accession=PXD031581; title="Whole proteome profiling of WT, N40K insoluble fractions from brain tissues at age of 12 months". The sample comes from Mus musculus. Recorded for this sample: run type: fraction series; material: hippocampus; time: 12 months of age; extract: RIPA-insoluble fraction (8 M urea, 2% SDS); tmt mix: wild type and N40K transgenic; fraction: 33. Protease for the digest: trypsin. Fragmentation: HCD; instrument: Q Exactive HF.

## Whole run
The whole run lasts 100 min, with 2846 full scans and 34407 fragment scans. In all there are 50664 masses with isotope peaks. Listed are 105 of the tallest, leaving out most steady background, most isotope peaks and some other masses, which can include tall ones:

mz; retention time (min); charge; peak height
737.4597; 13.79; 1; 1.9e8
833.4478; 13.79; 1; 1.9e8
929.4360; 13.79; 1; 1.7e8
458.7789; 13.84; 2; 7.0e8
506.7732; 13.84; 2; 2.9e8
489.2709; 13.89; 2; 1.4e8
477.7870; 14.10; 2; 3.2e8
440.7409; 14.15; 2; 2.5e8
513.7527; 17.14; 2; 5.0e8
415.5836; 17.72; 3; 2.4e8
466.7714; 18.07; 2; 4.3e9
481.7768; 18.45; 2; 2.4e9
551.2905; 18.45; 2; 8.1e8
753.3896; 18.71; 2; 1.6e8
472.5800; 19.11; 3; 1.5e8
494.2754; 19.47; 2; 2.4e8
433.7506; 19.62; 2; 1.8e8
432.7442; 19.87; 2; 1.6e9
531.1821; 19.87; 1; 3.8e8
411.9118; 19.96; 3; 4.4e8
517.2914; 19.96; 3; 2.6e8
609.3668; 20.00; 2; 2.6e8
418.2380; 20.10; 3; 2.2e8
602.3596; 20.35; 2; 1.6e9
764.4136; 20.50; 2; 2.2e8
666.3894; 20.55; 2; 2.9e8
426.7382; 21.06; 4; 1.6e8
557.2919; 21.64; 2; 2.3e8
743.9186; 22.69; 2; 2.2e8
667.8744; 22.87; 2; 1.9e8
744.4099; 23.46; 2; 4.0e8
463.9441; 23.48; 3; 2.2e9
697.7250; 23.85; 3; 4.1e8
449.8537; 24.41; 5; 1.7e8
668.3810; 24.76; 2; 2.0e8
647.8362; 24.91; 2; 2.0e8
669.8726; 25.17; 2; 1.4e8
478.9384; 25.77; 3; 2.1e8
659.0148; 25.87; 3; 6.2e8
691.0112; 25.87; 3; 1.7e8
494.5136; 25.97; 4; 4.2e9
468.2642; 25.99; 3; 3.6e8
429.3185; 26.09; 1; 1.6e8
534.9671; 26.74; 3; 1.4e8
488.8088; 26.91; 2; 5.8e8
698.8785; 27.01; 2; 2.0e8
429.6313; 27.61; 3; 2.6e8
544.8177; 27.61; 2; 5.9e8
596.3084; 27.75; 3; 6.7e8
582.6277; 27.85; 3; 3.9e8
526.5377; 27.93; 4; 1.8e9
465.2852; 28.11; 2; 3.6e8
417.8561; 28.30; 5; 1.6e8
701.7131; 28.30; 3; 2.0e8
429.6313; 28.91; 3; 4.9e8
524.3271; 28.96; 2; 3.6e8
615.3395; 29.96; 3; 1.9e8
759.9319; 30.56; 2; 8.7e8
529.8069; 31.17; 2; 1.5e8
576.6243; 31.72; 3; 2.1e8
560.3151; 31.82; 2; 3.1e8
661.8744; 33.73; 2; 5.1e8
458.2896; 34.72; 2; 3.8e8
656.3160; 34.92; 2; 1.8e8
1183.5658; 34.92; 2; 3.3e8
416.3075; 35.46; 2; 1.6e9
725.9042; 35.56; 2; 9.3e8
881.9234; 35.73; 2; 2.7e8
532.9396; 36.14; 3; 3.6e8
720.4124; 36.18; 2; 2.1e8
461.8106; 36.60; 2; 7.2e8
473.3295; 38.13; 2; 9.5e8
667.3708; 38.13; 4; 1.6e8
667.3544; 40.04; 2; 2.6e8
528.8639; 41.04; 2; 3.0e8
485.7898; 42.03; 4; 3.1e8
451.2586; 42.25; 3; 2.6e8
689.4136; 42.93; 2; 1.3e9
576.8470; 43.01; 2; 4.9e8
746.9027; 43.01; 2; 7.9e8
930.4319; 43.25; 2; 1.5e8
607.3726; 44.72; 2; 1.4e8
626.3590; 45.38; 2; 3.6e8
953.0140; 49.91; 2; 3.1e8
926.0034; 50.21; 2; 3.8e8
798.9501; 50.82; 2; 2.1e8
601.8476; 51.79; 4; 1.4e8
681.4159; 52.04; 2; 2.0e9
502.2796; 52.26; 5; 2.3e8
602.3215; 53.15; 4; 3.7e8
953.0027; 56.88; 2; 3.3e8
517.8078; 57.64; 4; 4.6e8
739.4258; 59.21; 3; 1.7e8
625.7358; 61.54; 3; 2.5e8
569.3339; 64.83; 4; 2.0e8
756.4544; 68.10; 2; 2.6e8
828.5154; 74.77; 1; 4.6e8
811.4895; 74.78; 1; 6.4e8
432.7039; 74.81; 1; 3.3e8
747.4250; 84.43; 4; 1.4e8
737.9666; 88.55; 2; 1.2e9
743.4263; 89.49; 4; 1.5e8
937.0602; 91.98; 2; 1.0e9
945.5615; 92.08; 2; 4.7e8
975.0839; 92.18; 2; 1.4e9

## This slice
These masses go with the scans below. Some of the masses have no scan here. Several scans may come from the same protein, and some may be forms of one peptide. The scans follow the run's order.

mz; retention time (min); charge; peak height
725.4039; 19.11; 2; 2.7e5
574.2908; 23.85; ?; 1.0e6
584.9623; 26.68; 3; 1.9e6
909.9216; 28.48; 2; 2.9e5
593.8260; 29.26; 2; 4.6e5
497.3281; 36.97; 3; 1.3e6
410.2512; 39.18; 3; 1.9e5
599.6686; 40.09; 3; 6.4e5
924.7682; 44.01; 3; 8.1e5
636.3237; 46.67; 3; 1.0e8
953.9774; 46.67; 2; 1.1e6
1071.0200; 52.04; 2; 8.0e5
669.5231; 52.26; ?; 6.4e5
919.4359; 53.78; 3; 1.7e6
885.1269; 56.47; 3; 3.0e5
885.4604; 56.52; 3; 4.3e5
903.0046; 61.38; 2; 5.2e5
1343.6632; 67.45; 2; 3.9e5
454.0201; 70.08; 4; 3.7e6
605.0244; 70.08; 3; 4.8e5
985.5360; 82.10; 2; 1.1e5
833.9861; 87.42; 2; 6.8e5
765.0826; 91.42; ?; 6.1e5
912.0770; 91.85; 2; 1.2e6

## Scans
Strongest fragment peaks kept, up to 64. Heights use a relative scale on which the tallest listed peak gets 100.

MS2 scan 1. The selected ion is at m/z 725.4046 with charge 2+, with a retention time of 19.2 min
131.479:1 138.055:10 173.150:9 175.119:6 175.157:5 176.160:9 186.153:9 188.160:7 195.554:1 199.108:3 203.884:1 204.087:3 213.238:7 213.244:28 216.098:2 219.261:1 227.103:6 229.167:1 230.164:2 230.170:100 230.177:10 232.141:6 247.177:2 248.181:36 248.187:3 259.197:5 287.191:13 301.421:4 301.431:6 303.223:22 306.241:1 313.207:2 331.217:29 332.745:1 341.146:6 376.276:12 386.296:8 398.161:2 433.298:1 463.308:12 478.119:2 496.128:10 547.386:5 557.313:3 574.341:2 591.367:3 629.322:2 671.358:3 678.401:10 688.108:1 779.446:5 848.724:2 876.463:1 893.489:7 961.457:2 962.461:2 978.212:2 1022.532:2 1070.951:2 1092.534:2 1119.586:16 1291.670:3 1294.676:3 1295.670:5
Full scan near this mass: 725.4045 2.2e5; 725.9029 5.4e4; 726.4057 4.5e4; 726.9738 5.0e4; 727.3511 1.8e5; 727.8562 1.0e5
What each peak is: y1 at 376.276; y2 at 463.308; y3 at 591.367; y4 at 678.401; y5 at 779.446; y6 at 893.489; y7 at 1022.532; y8 at 1119.586; b1 at 331.217; b3 at 557.313; b4 at 671.358; y3-NH3 at 574.341; y6-NH3 at 876.463; a1 at 303.223; internal-PEN at 341.146; cleaved tag at 230.170
ID: [TMT6plex]-TPENTSQSK[TMT6plex] (99%)
Source protein: Lysosomal-trafficking regulator (Lyst, P97412)

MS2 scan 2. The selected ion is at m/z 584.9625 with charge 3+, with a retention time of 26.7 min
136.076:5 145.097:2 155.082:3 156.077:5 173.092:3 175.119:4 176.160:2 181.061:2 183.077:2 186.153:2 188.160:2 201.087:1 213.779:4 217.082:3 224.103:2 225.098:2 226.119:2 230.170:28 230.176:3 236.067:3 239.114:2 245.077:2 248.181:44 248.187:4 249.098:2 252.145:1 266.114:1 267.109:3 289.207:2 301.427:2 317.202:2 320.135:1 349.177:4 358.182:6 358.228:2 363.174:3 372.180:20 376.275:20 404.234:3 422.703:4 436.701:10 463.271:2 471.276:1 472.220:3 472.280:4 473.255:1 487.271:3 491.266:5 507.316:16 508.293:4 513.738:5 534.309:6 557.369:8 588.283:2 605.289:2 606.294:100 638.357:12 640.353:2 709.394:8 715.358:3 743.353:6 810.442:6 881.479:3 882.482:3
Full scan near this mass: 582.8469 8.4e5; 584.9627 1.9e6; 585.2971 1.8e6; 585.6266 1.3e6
What each peak is: y1 at 376.275; y2 at 507.316; y3 at 638.357; y4 at 709.394; y5 at 810.442; y6 at 881.479; b1 at 317.202; b2 at 404.234; b3 at 491.266; b4 at 606.294; b5 at 743.353; b5^2+ at 372.180; b6^2+ at 436.701; b7^2+ at 472.220; b3-H2O at 473.255; b4-H2O at 588.283; b5-H2O^2+ at 363.174; b8-H2O^2+ at 513.738; a1 at 289.207; a3 at 463.271; a5 at 715.358; internal-AT-CO at 145.097; internal-AT-H2O at 155.082; internal-AT at 173.092; internal-EA-H2O at 183.077; internal-EA at 201.087; internal-HE-CO at 239.114; internal-HE-H2O at 249.098; internal-HE at 267.109; cleaved tag at 230.170
ID: [TMT6plex]-SSSDHEATAMMK[TMT6plex] (99%)
Source protein: Outer mitochondrial transmembrane helix translocase (Atad1, Q9D5T0)

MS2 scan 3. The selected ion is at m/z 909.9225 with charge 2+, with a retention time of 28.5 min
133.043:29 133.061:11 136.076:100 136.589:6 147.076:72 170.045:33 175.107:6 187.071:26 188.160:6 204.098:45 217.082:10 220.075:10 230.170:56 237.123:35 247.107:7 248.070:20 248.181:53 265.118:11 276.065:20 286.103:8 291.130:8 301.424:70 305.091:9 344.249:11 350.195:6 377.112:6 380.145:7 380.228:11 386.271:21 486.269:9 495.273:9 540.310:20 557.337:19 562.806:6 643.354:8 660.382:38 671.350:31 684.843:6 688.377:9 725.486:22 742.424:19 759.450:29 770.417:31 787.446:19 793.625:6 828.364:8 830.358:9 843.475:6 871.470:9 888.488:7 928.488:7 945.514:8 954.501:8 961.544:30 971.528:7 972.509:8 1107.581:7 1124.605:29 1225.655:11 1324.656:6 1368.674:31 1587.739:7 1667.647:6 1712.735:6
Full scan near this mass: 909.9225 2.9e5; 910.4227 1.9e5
What each peak is: y1 at 147.076; y2 at 204.098; y3 at 291.130; b1 at 386.271; b3 at 557.337; b4 at 688.377; b5 at 787.446; b6 at 888.488; b7^2+ at 495.273; b10 at 1368.674; b10^2+ at 684.843; y2-NH3 at 187.071; b3-NH3 at 540.310; b4-NH3 at 671.350; b5-NH3 at 770.417; b6-NH3 at 871.470; b7-H2O at 971.528; b7-NH3 at 972.509; b7-H2O^2+ at 486.269; b13-NH3^2+ at 828.364; a4 at 660.382; a5 at 759.450; internal-TD at 217.082; internal-C[Carbamidomethyl]S-CO at 220.075; internal-TY-CO at 237.123; internal-TY-H2O at 247.107; internal-C[Carbamidomethyl]S at 248.070; internal-TY at 265.118; internal-DC[Carbamidomethyl] at 276.065; internal-C[Carbamidomethyl]SG at 305.091; internal-TDC[Carbamidomethyl] at 377.112; internal-YTD at 380.145; imm C(cam) at 133.043; imm Y at 136.076; cleaved tag at 230.170
ID: [TMT6plex]-RGNMVTTYTDC[Carbamidomethyl]SGQ (99%)
Source protein: DnaJ homolog subfamily B member 9 (Dnajb9, Q9QYI6)

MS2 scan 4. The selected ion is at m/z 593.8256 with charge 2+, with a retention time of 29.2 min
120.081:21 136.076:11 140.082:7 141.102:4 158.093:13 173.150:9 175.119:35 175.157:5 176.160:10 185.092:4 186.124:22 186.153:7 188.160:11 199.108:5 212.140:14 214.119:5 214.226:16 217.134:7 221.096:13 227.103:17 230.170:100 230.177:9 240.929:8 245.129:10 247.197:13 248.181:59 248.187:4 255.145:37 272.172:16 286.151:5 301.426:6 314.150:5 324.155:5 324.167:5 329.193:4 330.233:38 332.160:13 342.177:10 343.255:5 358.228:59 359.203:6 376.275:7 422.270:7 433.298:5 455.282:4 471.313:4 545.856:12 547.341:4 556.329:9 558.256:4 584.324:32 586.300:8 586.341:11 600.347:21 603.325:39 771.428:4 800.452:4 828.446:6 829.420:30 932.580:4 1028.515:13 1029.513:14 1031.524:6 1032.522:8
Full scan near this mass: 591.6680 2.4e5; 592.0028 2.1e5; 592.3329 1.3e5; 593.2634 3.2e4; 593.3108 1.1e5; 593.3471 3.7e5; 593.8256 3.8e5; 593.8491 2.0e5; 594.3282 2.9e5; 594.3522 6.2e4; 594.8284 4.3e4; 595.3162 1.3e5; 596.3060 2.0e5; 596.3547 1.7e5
What each peak is: y1 at 175.119; y2 at 272.172; y3 at 359.203; y5 at 603.325; y7 at 829.420; b1 at 358.228; b2 at 455.282; b3 at 584.324; b5 at 828.446; y1-NH3 at 158.093; y2-NH3 at 255.145; y3-NH3 at 342.177; y4-NH3^2+ at 245.129; y5-NH3 at 586.300; a1 at 330.233; a3 at 556.329; a5 at 800.452; internal-SP at 185.092; internal-PE-CO at 199.108; internal-PE at 227.103; internal-PFS-H2O at 314.150; internal-PEP at 324.155; internal-PFS at 332.160; internal-PEPFS at 558.256; imm F at 120.081; cleaved tag at 230.170
ID: [TMT6plex]-QPEPFSPR (99%)
Source protein: Lysosomal-trafficking regulator (Lyst, P97412)

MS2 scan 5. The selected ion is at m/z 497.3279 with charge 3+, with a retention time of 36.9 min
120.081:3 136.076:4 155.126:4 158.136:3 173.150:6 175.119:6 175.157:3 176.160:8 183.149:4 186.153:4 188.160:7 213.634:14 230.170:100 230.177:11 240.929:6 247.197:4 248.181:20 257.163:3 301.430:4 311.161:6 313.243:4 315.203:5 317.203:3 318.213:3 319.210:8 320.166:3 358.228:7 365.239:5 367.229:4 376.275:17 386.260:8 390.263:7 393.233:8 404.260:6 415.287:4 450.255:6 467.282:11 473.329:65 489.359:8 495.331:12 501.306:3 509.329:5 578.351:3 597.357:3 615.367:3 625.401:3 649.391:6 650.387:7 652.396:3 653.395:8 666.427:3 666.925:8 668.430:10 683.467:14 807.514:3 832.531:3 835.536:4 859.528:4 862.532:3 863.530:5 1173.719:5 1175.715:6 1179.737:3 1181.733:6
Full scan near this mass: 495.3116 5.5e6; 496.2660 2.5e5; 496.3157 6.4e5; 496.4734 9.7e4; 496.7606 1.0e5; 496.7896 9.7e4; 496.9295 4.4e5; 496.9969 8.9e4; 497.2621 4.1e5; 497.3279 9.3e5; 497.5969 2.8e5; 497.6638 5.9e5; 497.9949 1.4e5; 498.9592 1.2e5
What each peak is: y1 at 376.275; y2 at 473.329; y4 at 683.467; b1 at 393.233; b2 at 450.255; b3 at 807.514; b3^2+ at 404.260; b5^2+ at 509.329; a1 at 365.239; imm Y at 136.076; cleaved tag at 230.170
ID: [TMT6plex]-YGK[TMT6plex]PIPK[TMT6plex] (98%)
Source protein: Protein phosphatase Mn(2+)-dependent 1K (Ppm1k, Q8BXN7)

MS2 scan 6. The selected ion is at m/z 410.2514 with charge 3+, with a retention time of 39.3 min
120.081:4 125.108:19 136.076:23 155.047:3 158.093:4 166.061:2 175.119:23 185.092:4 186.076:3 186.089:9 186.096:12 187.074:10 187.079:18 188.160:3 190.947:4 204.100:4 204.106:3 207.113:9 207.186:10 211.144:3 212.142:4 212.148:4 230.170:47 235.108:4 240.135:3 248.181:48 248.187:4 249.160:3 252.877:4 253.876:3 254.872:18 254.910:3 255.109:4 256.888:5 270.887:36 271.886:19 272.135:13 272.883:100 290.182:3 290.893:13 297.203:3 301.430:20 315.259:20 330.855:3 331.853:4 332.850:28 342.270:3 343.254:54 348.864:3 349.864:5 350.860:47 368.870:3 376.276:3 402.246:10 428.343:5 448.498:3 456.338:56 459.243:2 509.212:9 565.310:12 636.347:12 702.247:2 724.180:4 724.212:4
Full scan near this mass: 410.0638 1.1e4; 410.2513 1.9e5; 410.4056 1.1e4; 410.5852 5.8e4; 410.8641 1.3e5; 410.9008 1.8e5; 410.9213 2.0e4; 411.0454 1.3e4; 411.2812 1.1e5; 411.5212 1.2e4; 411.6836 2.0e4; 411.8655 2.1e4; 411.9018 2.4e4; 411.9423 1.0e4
What each peak is: y1 at 175.119; y3 at 402.246; y4 at 565.310; y5 at 636.347; b1 at 343.254; b2 at 456.338; b3^2+ at 297.203; y1-NH3 at 158.093; y2-NH3 at 272.135; a1 at 315.259; a2 at 428.343; imm Y at 136.076; cleaved tag at 230.170
ID: [TMT6plex]-LLHAYINR (98%)
Source protein: Lysosomal-trafficking regulator (Lyst, P97412)

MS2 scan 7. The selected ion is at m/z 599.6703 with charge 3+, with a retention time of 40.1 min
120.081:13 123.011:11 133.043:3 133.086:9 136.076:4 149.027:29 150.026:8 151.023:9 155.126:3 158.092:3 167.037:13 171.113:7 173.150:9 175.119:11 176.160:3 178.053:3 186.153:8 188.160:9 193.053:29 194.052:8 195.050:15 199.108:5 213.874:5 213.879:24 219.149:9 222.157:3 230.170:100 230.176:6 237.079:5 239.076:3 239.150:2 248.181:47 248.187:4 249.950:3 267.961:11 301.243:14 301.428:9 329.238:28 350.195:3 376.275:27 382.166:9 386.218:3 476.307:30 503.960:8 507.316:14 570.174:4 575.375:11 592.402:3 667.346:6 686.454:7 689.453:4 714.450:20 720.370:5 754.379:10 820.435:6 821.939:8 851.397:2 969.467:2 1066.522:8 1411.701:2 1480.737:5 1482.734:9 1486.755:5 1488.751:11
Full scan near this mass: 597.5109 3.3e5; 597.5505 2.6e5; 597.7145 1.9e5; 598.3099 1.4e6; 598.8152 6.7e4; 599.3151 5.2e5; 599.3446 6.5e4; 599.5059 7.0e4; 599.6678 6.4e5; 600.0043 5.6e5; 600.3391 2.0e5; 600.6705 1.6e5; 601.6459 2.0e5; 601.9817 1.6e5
What each peak is: y1 at 376.275; y2 at 507.316; y3 at 667.346; y4 at 754.379; y6 at 969.467; y7 at 1066.522; b1 at 329.238; b2 at 476.307; b3 at 575.375; y5-NH3 at 851.397; b4-NH3 at 714.450; a1 at 301.243; imm F at 120.081; imm C(cam) at 133.043; cleaved tag at 230.170
ID: [TMT6plex]-VFVRPTNSC[Carbamidomethyl]MK[TMT6plex] (99%)
Source protein: Ephrin-A5 (Efna5, O08543)

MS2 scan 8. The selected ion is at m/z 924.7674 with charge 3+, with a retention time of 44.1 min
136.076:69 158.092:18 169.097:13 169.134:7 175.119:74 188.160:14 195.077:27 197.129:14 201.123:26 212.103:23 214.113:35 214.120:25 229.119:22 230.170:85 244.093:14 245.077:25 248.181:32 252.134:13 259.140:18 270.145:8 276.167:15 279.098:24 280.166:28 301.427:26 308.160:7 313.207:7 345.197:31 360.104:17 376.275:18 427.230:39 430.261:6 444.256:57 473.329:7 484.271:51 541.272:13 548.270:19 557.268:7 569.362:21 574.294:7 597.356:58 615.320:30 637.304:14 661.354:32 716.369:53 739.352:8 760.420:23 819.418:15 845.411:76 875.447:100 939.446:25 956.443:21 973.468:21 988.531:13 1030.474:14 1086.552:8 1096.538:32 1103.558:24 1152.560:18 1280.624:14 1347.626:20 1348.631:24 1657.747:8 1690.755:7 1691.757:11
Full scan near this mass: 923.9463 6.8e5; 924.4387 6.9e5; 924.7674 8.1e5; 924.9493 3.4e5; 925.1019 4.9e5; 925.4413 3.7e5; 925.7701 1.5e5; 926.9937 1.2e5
What each peak is: y1 at 175.119; y2 at 276.167; y4 at 444.256; y6 at 615.320; y6^2+ at 308.160; y7 at 716.369; y8 at 845.411; y9 at 973.468; y10 at 1086.552; b3 at 548.270; b4 at 661.354; b6 at 939.446; y1-NH3 at 158.092; y2-NH3 at 259.140; y4-NH3 at 427.230; y4-NH3^2+ at 214.120; y5-NH3 at 541.272; y9-NH3 at 956.443; b3-CH4SO at 484.271; b4-CH4SO at 597.356; b5-CH4SO at 760.420; b6-CH4SO at 875.447; b7-CH4SO at 988.531; b8-CH4SO at 1103.558; b10-CH4SO at 1347.626; internal-PAT-H2O at 252.134; internal-PAT at 270.145; internal-DED at 360.104; imm Y at 136.076; cleaved tag at 230.170; b10-CH4SO 13C at 1348.631
ID: [TMT6plex]-M[Oxidation]GNLYDIDEDQM[Oxidation]LQETGNPATR (90%)
Source protein: Glutamate receptor ionotropic, NMDA 2A (Grin2a, P35436)

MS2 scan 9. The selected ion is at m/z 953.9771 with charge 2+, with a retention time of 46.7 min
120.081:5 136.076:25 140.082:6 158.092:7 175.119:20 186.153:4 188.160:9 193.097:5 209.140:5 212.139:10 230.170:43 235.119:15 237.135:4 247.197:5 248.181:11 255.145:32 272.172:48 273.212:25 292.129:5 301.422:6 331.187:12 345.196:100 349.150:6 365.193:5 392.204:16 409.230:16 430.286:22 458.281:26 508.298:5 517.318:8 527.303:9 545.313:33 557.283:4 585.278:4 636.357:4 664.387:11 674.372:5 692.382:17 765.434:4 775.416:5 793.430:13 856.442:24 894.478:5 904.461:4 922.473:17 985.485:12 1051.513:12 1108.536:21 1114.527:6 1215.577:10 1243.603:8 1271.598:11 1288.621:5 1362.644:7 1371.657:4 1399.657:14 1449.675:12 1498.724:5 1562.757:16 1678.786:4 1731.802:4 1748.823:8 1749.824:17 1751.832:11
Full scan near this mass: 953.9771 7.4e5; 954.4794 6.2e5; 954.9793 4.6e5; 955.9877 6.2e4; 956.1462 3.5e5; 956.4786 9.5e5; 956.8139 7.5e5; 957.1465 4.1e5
What each peak is: y1 at 175.119; y2 at 272.172; y3 at 409.230; y4 at 508.298; y5 at 636.357; y7 at 856.442; y8 at 985.485; y9 at 1114.527; y10 at 1215.577; y11 at 1362.644; y12 at 1449.675; y13 at 1562.757; b1 at 345.196; b2 at 458.281; b3 at 545.313; b4 at 692.382; b5 at 793.430; b6 at 922.473; b7 at 1051.513; b8 at 1108.536; b9 at 1271.598; b10 at 1399.657; b11 at 1498.724; y1-NH3 at 158.092; y2-NH3 at 255.145; y3-NH3 at 392.204; b3-H2O at 527.303; b4-H2O at 674.372; b5-H2O at 775.416; b6-H2O at 904.461; a2 at 430.286; a3 at 517.318; a4 at 664.387; a5 at 765.434; a6 at 894.478; a9 at 1243.603; a10 at 1371.657; internal-VH-CO at 209.140; internal-HP at 235.119; internal-VH at 237.135; internal-YQ at 292.129; internal-GYQ at 349.150; internal-QVH at 365.193; imm F at 120.081; imm Y at 136.076; cleaved tag at 230.170
ID: [TMT6plex]-DLSFTEEGYQVHPR (99%)
Source protein: Glutamate receptor ionotropic, NMDA 2A (Grin2a, P35436)

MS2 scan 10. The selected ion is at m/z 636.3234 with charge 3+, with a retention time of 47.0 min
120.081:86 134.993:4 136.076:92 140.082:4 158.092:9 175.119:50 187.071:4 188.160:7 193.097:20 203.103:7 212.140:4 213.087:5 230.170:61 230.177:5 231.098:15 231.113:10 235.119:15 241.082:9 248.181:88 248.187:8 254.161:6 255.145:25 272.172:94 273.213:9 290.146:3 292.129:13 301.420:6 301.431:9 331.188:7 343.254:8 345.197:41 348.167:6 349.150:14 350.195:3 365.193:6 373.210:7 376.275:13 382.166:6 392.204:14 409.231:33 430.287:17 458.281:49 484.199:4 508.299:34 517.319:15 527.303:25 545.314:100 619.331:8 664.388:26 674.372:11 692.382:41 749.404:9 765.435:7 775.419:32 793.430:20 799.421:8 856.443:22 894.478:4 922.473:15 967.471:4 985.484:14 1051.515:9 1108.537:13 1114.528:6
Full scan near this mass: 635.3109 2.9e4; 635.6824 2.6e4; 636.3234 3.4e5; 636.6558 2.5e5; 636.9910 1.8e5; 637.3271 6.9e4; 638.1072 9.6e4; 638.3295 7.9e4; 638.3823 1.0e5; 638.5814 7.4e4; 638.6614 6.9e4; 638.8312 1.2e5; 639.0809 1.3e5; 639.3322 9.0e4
Same neutral mass as scan 9, in a different charge state and at about the same time. Recurring here: scan 9's b8, y1, y2, y3, y4, y7, y8 and y9.
What each peak is: y1 at 175.119; y2 at 272.172; y3 at 409.231; y4 at 508.299; y6 at 799.421; y7 at 856.443; y8 at 985.484; y9 at 1114.528; b1 at 345.197; b2 at 458.281; b3 at 545.314; b4 at 692.382; b5 at 793.430; b6 at 922.473; b7 at 1051.515; b8 at 1108.537; y1-NH3 at 158.092; y2-H2O at 254.161; y2-NH3 at 255.145; y3-NH3 at 392.204; y5-NH3 at 619.331; y8-H2O at 967.471; b3-H2O at 527.303; b4-H2O at 674.372; b5-H2O at 775.419; a2 at 430.287; a3 at 517.319; a4 at 664.388; a5 at 765.435; a6 at 894.478; internal-EG at 187.071; internal-TE-CO at 203.103; internal-TE-H2O at 213.087; internal-TE at 231.098; internal-HP at 235.119; internal-YQ at 292.129; internal-GYQ at 349.150; internal-QVH at 365.193; imm F at 120.081; imm Y at 136.076; cleaved tag at 230.170
ID: [TMT6plex]-DLSFTEEGYQVHPR (99%)
Source protein: Glutamate receptor ionotropic, NMDA 2A (Grin2a, P35436)

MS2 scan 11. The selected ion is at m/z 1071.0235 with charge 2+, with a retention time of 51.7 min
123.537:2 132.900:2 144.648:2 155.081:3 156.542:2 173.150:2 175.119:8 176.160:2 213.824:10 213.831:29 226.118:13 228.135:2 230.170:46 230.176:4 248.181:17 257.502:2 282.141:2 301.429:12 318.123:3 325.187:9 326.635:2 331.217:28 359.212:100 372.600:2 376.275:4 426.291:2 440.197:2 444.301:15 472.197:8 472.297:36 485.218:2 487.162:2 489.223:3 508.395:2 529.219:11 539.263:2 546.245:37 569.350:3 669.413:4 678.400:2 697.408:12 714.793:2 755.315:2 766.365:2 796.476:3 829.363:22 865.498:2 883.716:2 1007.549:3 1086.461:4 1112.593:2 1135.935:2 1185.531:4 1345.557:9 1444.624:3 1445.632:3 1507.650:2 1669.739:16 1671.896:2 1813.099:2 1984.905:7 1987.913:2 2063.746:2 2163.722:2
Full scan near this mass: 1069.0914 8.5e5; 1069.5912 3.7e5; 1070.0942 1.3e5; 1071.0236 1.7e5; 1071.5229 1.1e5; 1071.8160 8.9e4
What each peak is: y1 at 175.119; y4 at 489.223; y5 at 546.245; y8 at 829.363; y11 at 1086.461; y12 at 1185.531; y13 at 1345.557; y14 at 1444.624; y16 at 1669.739; b1 at 359.212; b2 at 472.297; b3 at 569.350; b4 at 697.408; b5 at 796.476; b8 at 1112.593; y2-NH3 at 318.123; y4-NH3 at 472.197; y5-NH3 at 529.219; y7-NH3 at 755.315; a1 at 331.217; a2 at 444.301; a4 at 669.413; internal-GP at 155.081; internal-PQ at 226.118; internal-QV at 228.135; internal-PQV at 325.187; internal-PQVC[Carbamidomethyl] at 485.218; cleaved tag at 230.170; y14 13C at 1445.632
ID: [TMT6plex]-ELPQVC[Carbamidomethyl]VGAEGPEGPGC[Carbamidomethyl]R (99%)
Source protein: Mitogen-activated protein kinase kinase kinase kinase 2 (Map4k2, Q61161)

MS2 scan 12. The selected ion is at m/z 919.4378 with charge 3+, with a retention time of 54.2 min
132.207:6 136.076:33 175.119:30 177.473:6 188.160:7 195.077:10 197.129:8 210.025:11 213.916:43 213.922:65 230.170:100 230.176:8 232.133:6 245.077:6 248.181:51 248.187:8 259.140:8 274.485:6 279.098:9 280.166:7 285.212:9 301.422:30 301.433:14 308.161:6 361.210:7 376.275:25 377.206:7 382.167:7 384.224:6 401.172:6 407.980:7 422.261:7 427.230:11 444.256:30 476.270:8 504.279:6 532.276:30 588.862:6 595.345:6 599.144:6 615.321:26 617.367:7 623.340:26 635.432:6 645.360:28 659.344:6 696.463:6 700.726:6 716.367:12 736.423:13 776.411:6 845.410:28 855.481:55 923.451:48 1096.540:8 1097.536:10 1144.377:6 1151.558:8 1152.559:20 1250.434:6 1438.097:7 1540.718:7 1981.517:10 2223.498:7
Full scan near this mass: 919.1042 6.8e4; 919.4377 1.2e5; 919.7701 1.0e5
Against scan 8, this peptide measures about 15.99 Da lighter. Recurring here: scan 8's y1, y4, y6, y6^2+, y7 and y8. Shifted by that mass: scan 8's b3 to 532.276, b4 to 645.360, b6 to 923.451.
What each peak is: y1 at 175.119; y4 at 444.256; y6 at 615.321; y6^2+ at 308.161; y7 at 716.367; y8 at 845.410; b1 at 361.210; b3 at 532.276; b4 at 645.360; b6 at 923.451; b8 at 1151.558; y2-NH3 at 259.140; y4-NH3 at 427.230; a3 at 504.279; a4 at 617.367; imm Y at 136.076; cleaved tag at 230.170
ID: [TMT6plex]-MGNLYDIDEDQM[Oxidation]LQETGNPATR (90%)
Source protein: Glutamate receptor ionotropic, NMDA 2A (Grin2a, P35436)

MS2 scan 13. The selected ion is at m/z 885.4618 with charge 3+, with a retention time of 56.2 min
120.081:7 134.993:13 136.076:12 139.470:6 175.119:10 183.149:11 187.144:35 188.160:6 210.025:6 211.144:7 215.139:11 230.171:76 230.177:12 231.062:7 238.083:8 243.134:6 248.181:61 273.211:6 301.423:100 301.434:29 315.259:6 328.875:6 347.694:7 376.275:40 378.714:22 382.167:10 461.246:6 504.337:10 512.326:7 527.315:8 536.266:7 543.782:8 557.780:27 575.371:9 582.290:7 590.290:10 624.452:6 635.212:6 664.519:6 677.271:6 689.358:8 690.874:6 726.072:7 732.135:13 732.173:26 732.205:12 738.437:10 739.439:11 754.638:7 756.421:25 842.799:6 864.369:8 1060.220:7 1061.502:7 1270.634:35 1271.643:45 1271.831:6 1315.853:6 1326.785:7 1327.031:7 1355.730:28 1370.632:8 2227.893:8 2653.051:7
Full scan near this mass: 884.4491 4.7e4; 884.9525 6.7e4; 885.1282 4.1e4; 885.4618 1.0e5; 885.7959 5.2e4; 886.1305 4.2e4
What each peak is: y1 at 175.119; y4 at 461.246; y5 at 590.290; y6 at 689.358; b5 at 756.421; b5^2+ at 378.714; b8^2+ at 557.780; b10 at 1270.634; b3-NH3 at 527.315; cleaved tag at 230.171; b10 13C at 1271.643
ID: [TMT6plex]-RASPDTPC[Carbamidomethyl]VGLPLENQVEQASR isolated at M+1 (55%); or [TMT6plex]-RASPDTPC[Carbamidomethyl]VGLPLEN[Deamidated]QVEQASR (20%); or [TMT6plex]-RASPDTPC[Carbamidomethyl]VGLPLENQ[Deamidated]VEQASR (10%)
Source protein: Rho guanine nucleotide exchange factor 4 (Arhgef4, E9PYK8)

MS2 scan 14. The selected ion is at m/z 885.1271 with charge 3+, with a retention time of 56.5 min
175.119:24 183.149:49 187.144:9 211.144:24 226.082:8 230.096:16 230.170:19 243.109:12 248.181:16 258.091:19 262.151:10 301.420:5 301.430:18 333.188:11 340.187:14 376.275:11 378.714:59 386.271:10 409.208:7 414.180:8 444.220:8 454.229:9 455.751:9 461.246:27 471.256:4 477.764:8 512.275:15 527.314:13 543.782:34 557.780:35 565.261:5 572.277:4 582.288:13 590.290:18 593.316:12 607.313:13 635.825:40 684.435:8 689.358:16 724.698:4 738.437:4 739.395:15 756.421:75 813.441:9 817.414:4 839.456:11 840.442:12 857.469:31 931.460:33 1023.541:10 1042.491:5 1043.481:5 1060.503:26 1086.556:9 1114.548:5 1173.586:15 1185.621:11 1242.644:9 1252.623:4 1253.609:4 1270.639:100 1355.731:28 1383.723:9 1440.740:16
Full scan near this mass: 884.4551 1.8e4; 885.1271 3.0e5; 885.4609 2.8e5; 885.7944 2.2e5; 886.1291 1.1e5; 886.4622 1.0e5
What each peak is: y1 at 175.119; y2 at 262.151; y3 at 333.188; y4 at 461.246; y5 at 590.290; y6 at 689.358; y7 at 817.414; y7^2+ at 409.208; y8 at 931.460; y9 at 1060.503; y10 at 1173.586; y13 at 1440.740; b1 at 386.271; b5 at 756.421; b5^2+ at 378.714; b6 at 857.469; b7^2+ at 477.764; b8 at 1114.548; b8^2+ at 557.780; b9^2+ at 607.313; b10 at 1270.639; b10^2+ at 635.825; b11 at 1383.723; y4-NH3 at 444.220; y5-H2O at 572.277; y9-H2O at 1042.491; y9-NH3 at 1043.481; b3-NH3 at 527.314; b5-NH3 at 739.395; b6-H2O at 839.456; b6-NH3 at 840.442; b10-H2O at 1252.623; b10-NH3 at 1253.609; b17-H2O^2+ at 1023.541; a8 at 1086.556; a10 at 1242.644; a11 at 1355.731; internal-LP-CO at 183.149; internal-LP at 211.144; internal-PC[Carbamidomethyl]-CO at 230.096; internal-NQ at 243.109; internal-PC[Carbamidomethyl] at 258.091; internal-PLE at 340.187; internal-PC[Carbamidomethyl]VG at 414.180; internal-PLEN at 454.229; internal-PLENQ at 582.288; cleaved tag at 230.170
ID: [TMT6plex]-RASPDTPC[Carbamidomethyl]VGLPLENQVEQASR (99%)
Source protein: Rho guanine nucleotide exchange factor 4 (Arhgef4, E9PYK8)

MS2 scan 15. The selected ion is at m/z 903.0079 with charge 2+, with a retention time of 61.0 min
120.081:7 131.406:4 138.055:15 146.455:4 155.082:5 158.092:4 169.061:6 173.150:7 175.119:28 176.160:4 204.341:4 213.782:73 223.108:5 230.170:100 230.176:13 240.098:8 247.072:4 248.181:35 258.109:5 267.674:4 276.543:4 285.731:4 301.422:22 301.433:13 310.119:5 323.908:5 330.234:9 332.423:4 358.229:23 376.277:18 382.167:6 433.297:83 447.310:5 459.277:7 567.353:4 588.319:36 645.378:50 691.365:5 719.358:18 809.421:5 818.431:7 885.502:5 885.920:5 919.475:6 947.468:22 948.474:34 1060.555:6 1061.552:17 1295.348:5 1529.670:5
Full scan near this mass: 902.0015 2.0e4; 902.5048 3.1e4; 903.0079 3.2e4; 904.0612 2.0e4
What each peak is: no assignments
ID: no peptide assigned

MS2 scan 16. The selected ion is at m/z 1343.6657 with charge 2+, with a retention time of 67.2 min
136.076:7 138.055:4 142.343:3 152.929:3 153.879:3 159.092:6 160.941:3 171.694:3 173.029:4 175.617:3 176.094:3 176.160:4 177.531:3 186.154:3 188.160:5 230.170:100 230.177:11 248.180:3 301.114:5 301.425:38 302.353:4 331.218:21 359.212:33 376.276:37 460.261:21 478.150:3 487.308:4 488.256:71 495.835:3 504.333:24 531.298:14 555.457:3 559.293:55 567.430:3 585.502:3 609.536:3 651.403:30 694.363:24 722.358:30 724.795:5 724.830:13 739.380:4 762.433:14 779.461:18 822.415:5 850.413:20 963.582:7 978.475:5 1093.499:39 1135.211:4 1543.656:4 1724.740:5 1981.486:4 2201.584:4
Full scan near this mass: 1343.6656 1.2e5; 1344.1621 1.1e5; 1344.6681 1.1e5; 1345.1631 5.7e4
What each peak is: y1 at 376.276; y2 at 504.333; y3 at 651.403; y4 at 779.461; y6 at 963.582; b1 at 359.212; b2 at 488.256; b3 at 559.293; b4 at 722.358; b5 at 850.413; b6 at 978.475; b7 at 1093.499; y2-NH3 at 487.308; y4-NH3 at 762.433; a1 at 331.218; a2 at 460.261; a3 at 531.298; a4 at 694.363; a5 at 822.415; internal-NN[Deamidated]A at 301.114; imm Y at 136.076; imm W at 159.092; cleaved tag at 230.170
ID: [TMT6plex]-EEAYQQDWSQNN[Deamidated]ALQFQK[TMT6plex] (50%); or [TMT6plex]-EEAYQQDWSQN[Deamidated]NALQFQK[TMT6plex] (20%); or [TMT6plex]-EEAYQQDWSQNNALQFQK[TMT6plex] isolated at M+1 (10%); or [TMT6plex]-EEAYQQDWSQ[Deamidated]NNALQFQK[TMT6plex] (10%)
Source protein: Glutamate receptor ionotropic, NMDA 2A (Grin2a, P35436)

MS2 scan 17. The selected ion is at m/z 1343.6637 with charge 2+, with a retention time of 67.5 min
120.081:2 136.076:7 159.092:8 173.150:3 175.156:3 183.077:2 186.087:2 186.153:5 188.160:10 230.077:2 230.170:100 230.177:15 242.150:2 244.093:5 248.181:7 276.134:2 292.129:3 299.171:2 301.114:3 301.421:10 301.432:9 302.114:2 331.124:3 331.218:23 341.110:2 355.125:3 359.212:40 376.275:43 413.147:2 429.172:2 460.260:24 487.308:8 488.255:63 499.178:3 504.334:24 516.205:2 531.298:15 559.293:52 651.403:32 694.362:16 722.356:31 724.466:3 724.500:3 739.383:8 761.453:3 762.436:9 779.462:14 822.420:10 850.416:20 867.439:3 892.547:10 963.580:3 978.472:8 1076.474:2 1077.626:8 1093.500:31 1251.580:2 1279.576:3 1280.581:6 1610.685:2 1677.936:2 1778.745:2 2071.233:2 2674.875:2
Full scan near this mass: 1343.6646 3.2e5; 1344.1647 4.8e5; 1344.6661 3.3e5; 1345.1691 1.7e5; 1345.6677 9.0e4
What each peak is: y1 at 376.275; y2 at 504.334; y3 at 651.403; y4 at 779.462; y5 at 892.547; y6 at 963.580; y7 at 1077.626; b1 at 359.212; b2 at 488.255; b3 at 559.293; b4 at 722.356; b5 at 850.416; b6 at 978.472; b7 at 1093.500; b8 at 1279.576; y2-NH3 at 487.308; y4-H2O at 761.453; y4-NH3 at 762.436; b7-NH3 at 1076.474; a1 at 331.218; a2 at 460.260; a3 at 531.298; a4 at 694.362; a5 at 822.420; a8 at 1251.580; internal-NA at 186.087; internal-N[Deamidated]N at 230.077; internal-LQ at 242.150; internal-QD at 244.093; internal-QF at 276.134; internal-YQ at 292.129; internal-NAL at 299.171; internal-N[Deamidated]NA at 301.114; internal-DW at 302.114; internal-SQN[Deamidated] at 331.124; internal-QN[Deamidated]NA at 429.172; imm F at 120.081; imm Y at 136.076; imm W at 159.092; cleaved tag at 230.170
ID: [TMT6plex]-EEAYQQDWSQN[Deamidated]NALQFQK[TMT6plex] (70%); or [TMT6plex]-EEAYQQDWSQ[Deamidated]NNALQFQK[TMT6plex] (15%); or [TMT6plex]-EEAYQQDWSQNNALQFQK[TMT6plex] isolated at M+1 (5%)
Source protein: Glutamate receptor ionotropic, NMDA 2A (Grin2a, P35436)

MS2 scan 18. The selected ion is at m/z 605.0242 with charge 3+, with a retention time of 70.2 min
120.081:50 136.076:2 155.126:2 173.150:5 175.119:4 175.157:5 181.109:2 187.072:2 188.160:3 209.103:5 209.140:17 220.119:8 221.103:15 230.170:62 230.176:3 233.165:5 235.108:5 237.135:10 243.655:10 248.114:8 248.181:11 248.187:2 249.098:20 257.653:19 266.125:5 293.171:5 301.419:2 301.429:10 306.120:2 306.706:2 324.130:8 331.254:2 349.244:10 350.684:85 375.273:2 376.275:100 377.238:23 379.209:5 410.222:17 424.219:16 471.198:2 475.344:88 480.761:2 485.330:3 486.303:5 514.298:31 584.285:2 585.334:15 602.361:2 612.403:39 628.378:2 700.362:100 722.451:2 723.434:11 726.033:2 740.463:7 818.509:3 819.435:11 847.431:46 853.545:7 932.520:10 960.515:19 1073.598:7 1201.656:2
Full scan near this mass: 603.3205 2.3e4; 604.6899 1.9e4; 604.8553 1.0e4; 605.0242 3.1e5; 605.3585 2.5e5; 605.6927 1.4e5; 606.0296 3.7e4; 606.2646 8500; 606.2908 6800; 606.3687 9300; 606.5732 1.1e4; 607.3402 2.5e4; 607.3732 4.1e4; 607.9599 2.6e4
What each peak is: y1 at 376.275; y2 at 475.344; y3 at 612.403; y3^2+ at 306.706; y4 at 740.463; y5 at 853.545; b1 at 377.238; b2 at 514.298; b2^2+ at 257.653; b3 at 585.334; b3^2+ at 293.171; b4 at 700.362; b4^2+ at 350.684; b5 at 847.431; b5^2+ at 424.219; b6 at 960.515; b6^2+ at 480.761; b7 at 1073.598; b8 at 1201.656; y4-H2O at 722.451; y4-NH3 at 723.434; a1 at 349.244; a2 at 486.303; a5 at 819.435; a6 at 932.520; internal-HA-CO at 181.109; internal-AD at 187.072; internal-HA at 209.103; internal-HV-CO at 209.140; internal-HV at 237.135; internal-QH at 266.125; internal-HAD at 324.130; internal-LQH at 379.209; internal-HADF at 471.198; imm F at 120.081; cleaved tag at 230.170
ID: [TMT6plex]-FHADFLLQHVK[TMT6plex] (99%)
Source protein: Serine hydrolase BPHL (Bphl, Q8R164)

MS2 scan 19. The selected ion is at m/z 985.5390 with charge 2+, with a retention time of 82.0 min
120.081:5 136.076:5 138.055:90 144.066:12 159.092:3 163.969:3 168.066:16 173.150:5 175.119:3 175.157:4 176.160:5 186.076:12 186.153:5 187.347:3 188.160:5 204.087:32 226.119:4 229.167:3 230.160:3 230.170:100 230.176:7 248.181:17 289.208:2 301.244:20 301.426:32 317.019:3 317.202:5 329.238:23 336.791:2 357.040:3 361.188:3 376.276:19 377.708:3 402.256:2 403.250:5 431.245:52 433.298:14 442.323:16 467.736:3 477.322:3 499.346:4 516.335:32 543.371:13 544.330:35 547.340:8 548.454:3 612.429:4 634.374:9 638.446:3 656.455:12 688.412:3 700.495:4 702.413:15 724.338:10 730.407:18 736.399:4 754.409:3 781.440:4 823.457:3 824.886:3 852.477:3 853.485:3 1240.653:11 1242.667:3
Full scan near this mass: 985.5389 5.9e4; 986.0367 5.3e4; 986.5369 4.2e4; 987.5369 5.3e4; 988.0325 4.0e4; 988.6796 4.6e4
What each peak is: y1 at 376.276; y2 at 433.298; y3 at 547.340; y4 at 634.374; y5 at 781.440; y6 at 852.477; y10 at 1240.653; b1 at 317.202; b2 at 431.245; b3 at 544.330; b4 at 730.407; a1 at 289.208; a2 at 403.250; a3 at 516.335; a4 at 702.413; internal-PGA at 226.119; imm F at 120.081; imm Y at 136.076; imm W at 159.092; cleaved tag at 230.170; y6 13C at 853.485
ID: [TMT6plex]-SNLWPGAYAFSNGK[TMT6plex] (90%)
Source protein: Radial spoke head protein 4 homolog A (Rsph4a, Q8BYM7)

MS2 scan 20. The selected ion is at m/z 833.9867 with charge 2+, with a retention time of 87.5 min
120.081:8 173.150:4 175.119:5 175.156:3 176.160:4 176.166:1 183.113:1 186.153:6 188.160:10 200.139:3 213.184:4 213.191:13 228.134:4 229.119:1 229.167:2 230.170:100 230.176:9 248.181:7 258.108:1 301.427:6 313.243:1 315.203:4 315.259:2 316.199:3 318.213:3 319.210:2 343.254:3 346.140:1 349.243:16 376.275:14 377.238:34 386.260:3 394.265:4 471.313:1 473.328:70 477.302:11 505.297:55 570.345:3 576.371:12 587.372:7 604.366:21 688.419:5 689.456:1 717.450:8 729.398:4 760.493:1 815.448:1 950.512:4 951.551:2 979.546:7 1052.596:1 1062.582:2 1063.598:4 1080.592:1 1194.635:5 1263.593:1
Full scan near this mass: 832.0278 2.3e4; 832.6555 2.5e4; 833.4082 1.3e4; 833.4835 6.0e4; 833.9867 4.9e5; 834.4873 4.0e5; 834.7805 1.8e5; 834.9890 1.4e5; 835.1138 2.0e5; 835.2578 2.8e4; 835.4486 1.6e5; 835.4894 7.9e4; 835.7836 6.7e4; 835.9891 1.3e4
What each peak is: y1 at 376.275; y2 at 473.328; y3 at 587.372; y4 at 688.419; y6 at 950.512; y7 at 1063.598; b1 at 377.238; b2 at 505.297; b3 at 604.366; b4 at 717.450; b6 at 979.546; b7 at 1080.592; b8 at 1194.635; y3-NH3 at 570.345; b5-NH3 at 815.448; b7-H2O at 1062.582; a1 at 349.243; a2 at 477.302; a3 at 576.371; a4 at 689.456; a6 at 951.551; a7 at 1052.596; internal-QV-CO at 200.139; internal-QV at 228.134; internal-LD at 229.119; imm F at 120.081; cleaved tag at 230.170
ID: [TMT6plex]-FQVLDFTNPK[TMT6plex] (99%)
Source protein: Large ribosomal subunit protein uL1m (Mrpl1, Q99N96)

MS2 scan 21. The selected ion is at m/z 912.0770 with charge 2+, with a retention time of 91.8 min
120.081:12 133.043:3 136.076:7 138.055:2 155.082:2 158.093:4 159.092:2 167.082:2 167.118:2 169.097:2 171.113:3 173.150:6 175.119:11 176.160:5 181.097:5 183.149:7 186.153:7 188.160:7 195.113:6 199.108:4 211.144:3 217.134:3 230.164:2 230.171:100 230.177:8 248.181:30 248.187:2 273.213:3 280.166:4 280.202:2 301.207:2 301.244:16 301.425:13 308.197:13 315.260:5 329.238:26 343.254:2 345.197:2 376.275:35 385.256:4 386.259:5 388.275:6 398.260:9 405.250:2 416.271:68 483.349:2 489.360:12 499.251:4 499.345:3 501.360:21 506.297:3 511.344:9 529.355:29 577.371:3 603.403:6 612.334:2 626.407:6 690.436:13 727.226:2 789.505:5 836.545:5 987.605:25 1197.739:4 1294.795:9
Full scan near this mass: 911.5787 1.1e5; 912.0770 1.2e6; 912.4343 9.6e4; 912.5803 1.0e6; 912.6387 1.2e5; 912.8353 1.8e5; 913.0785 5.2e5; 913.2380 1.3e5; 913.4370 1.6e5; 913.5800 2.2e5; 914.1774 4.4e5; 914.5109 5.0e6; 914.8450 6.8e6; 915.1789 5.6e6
What each peak is: y1 at 376.275; y2 at 489.360; y3 at 603.403; y4 at 690.436; y5 at 789.505; y7 at 987.605; y9 at 1197.739; y10 at 1294.795; b1 at 329.238; b2 at 416.271; b3 at 529.355; b4 at 626.407; b6 at 836.545; b2-H2O at 398.260; b3-H2O at 511.344; a1 at 301.244; a2 at 388.275; a3 at 501.360; internal-PP-CO at 167.118; internal-PT-CO at 171.113; internal-PT-H2O at 181.097; internal-LP-CO at 183.149; internal-PP at 195.113; internal-PT at 199.108; internal-LP at 211.144; internal-LPP at 308.197; internal-PPIP at 405.250; internal-PTVSN at 499.251; internal-PPIPT at 506.297; internal-PTVSNI at 612.334; cleaved tag at 230.171
ID: [TMT6plex]-VSLPPIPTVSNIK[TMT6plex] (99%)
Source protein: Ubiquitin-associated protein 1 (Ubap1, Q8BH48)

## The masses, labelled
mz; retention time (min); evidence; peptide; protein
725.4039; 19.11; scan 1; [TMT6plex]-TPENTSQSK[TMT6plex]; Lyst
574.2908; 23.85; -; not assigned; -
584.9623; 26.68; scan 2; [TMT6plex]-SSSDHEATAMMK[TMT6plex]; Atad1
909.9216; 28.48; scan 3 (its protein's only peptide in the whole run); [TMT6plex]-RGNMVTTYTDC[Carbamidomethyl]SGQ; Dnajb9 (rests on one peptide)
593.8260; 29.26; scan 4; [TMT6plex]-QPEPFSPR; Lyst
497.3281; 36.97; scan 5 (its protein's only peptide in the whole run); [TMT6plex]-YGK[TMT6plex]PIPK[TMT6plex]; Ppm1k (rests on one peptide)
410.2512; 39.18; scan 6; [TMT6plex]-LLHAYINR; Lyst
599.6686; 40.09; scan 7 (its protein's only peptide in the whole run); [TMT6plex]-VFVRPTNSC[Carbamidomethyl]MK[TMT6plex]; Efna5 (rests on one peptide)
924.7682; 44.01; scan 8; [TMT6plex]-M[Oxidation]GNLYDIDEDQM[Oxidation]LQETGNPATR; Grin2a
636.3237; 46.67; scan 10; [TMT6plex]-DLSFTEEGYQVHPR; Grin2a
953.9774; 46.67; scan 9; [TMT6plex]-DLSFTEEGYQVHPR; Grin2a
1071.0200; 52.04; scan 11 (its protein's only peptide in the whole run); [TMT6plex]-ELPQVC[Carbamidomethyl]VGAEGPEGPGC[Carbamidomethyl]R; Map4k2 (rests on one peptide)
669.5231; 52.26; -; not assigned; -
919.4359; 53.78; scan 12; [TMT6plex]-MGNLYDIDEDQM[Oxidation]LQETGNPATR; Grin2a
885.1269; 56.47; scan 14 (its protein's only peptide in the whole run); [TMT6plex]-RASPDTPC[Carbamidomethyl]VGLPLENQVEQASR; Arhgef4 (rests on one peptide)
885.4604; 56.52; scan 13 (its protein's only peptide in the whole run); [TMT6plex]-RASPDTPC[Carbamidomethyl]VGLPLENQVEQASR isolated at M+1 (uncertain); Arhgef4 (rests on one peptide)
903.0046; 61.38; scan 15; not assigned; -
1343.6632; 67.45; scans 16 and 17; [TMT6plex]-EEAYQQDWSQN[Deamidated]NALQFQK[TMT6plex] (uncertain); Grin2a
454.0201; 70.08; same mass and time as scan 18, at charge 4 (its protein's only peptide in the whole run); [TMT6plex]-FHADFLLQHVK[TMT6plex]; Bphl (rests on one peptide)
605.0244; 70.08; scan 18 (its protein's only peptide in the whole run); [TMT6plex]-FHADFLLQHVK[TMT6plex]; Bphl (rests on one peptide)
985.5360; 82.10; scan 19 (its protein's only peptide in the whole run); [TMT6plex]-SNLWPGAYAFSNGK[TMT6plex]; Rsph4a (rests on one peptide)
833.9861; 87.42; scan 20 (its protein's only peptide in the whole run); [TMT6plex]-FQVLDFTNPK[TMT6plex]; Mrpl1 (rests on one peptide)
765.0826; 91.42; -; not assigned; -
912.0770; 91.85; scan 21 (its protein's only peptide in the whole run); [TMT6plex]-VSLPPIPTVSNIK[TMT6plex]; Ubap1 (rests on one peptide)

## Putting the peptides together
- Scans 1, 4 and 6: 3 peptides of Lysosomal-trafficking regulator (Lyst, P97412). These scans cover residues 370-377, 2344-2351 and 2656-2664 of its 3788 residues.
- Scans 8, 9, 10, 12, 16 and 17: 3 peptides of Glutamate receptor ionotropic, NMDA 2A (Grin2a, P35436). These scans cover residues 347-360 and 1242-1281 of its 1464 residues.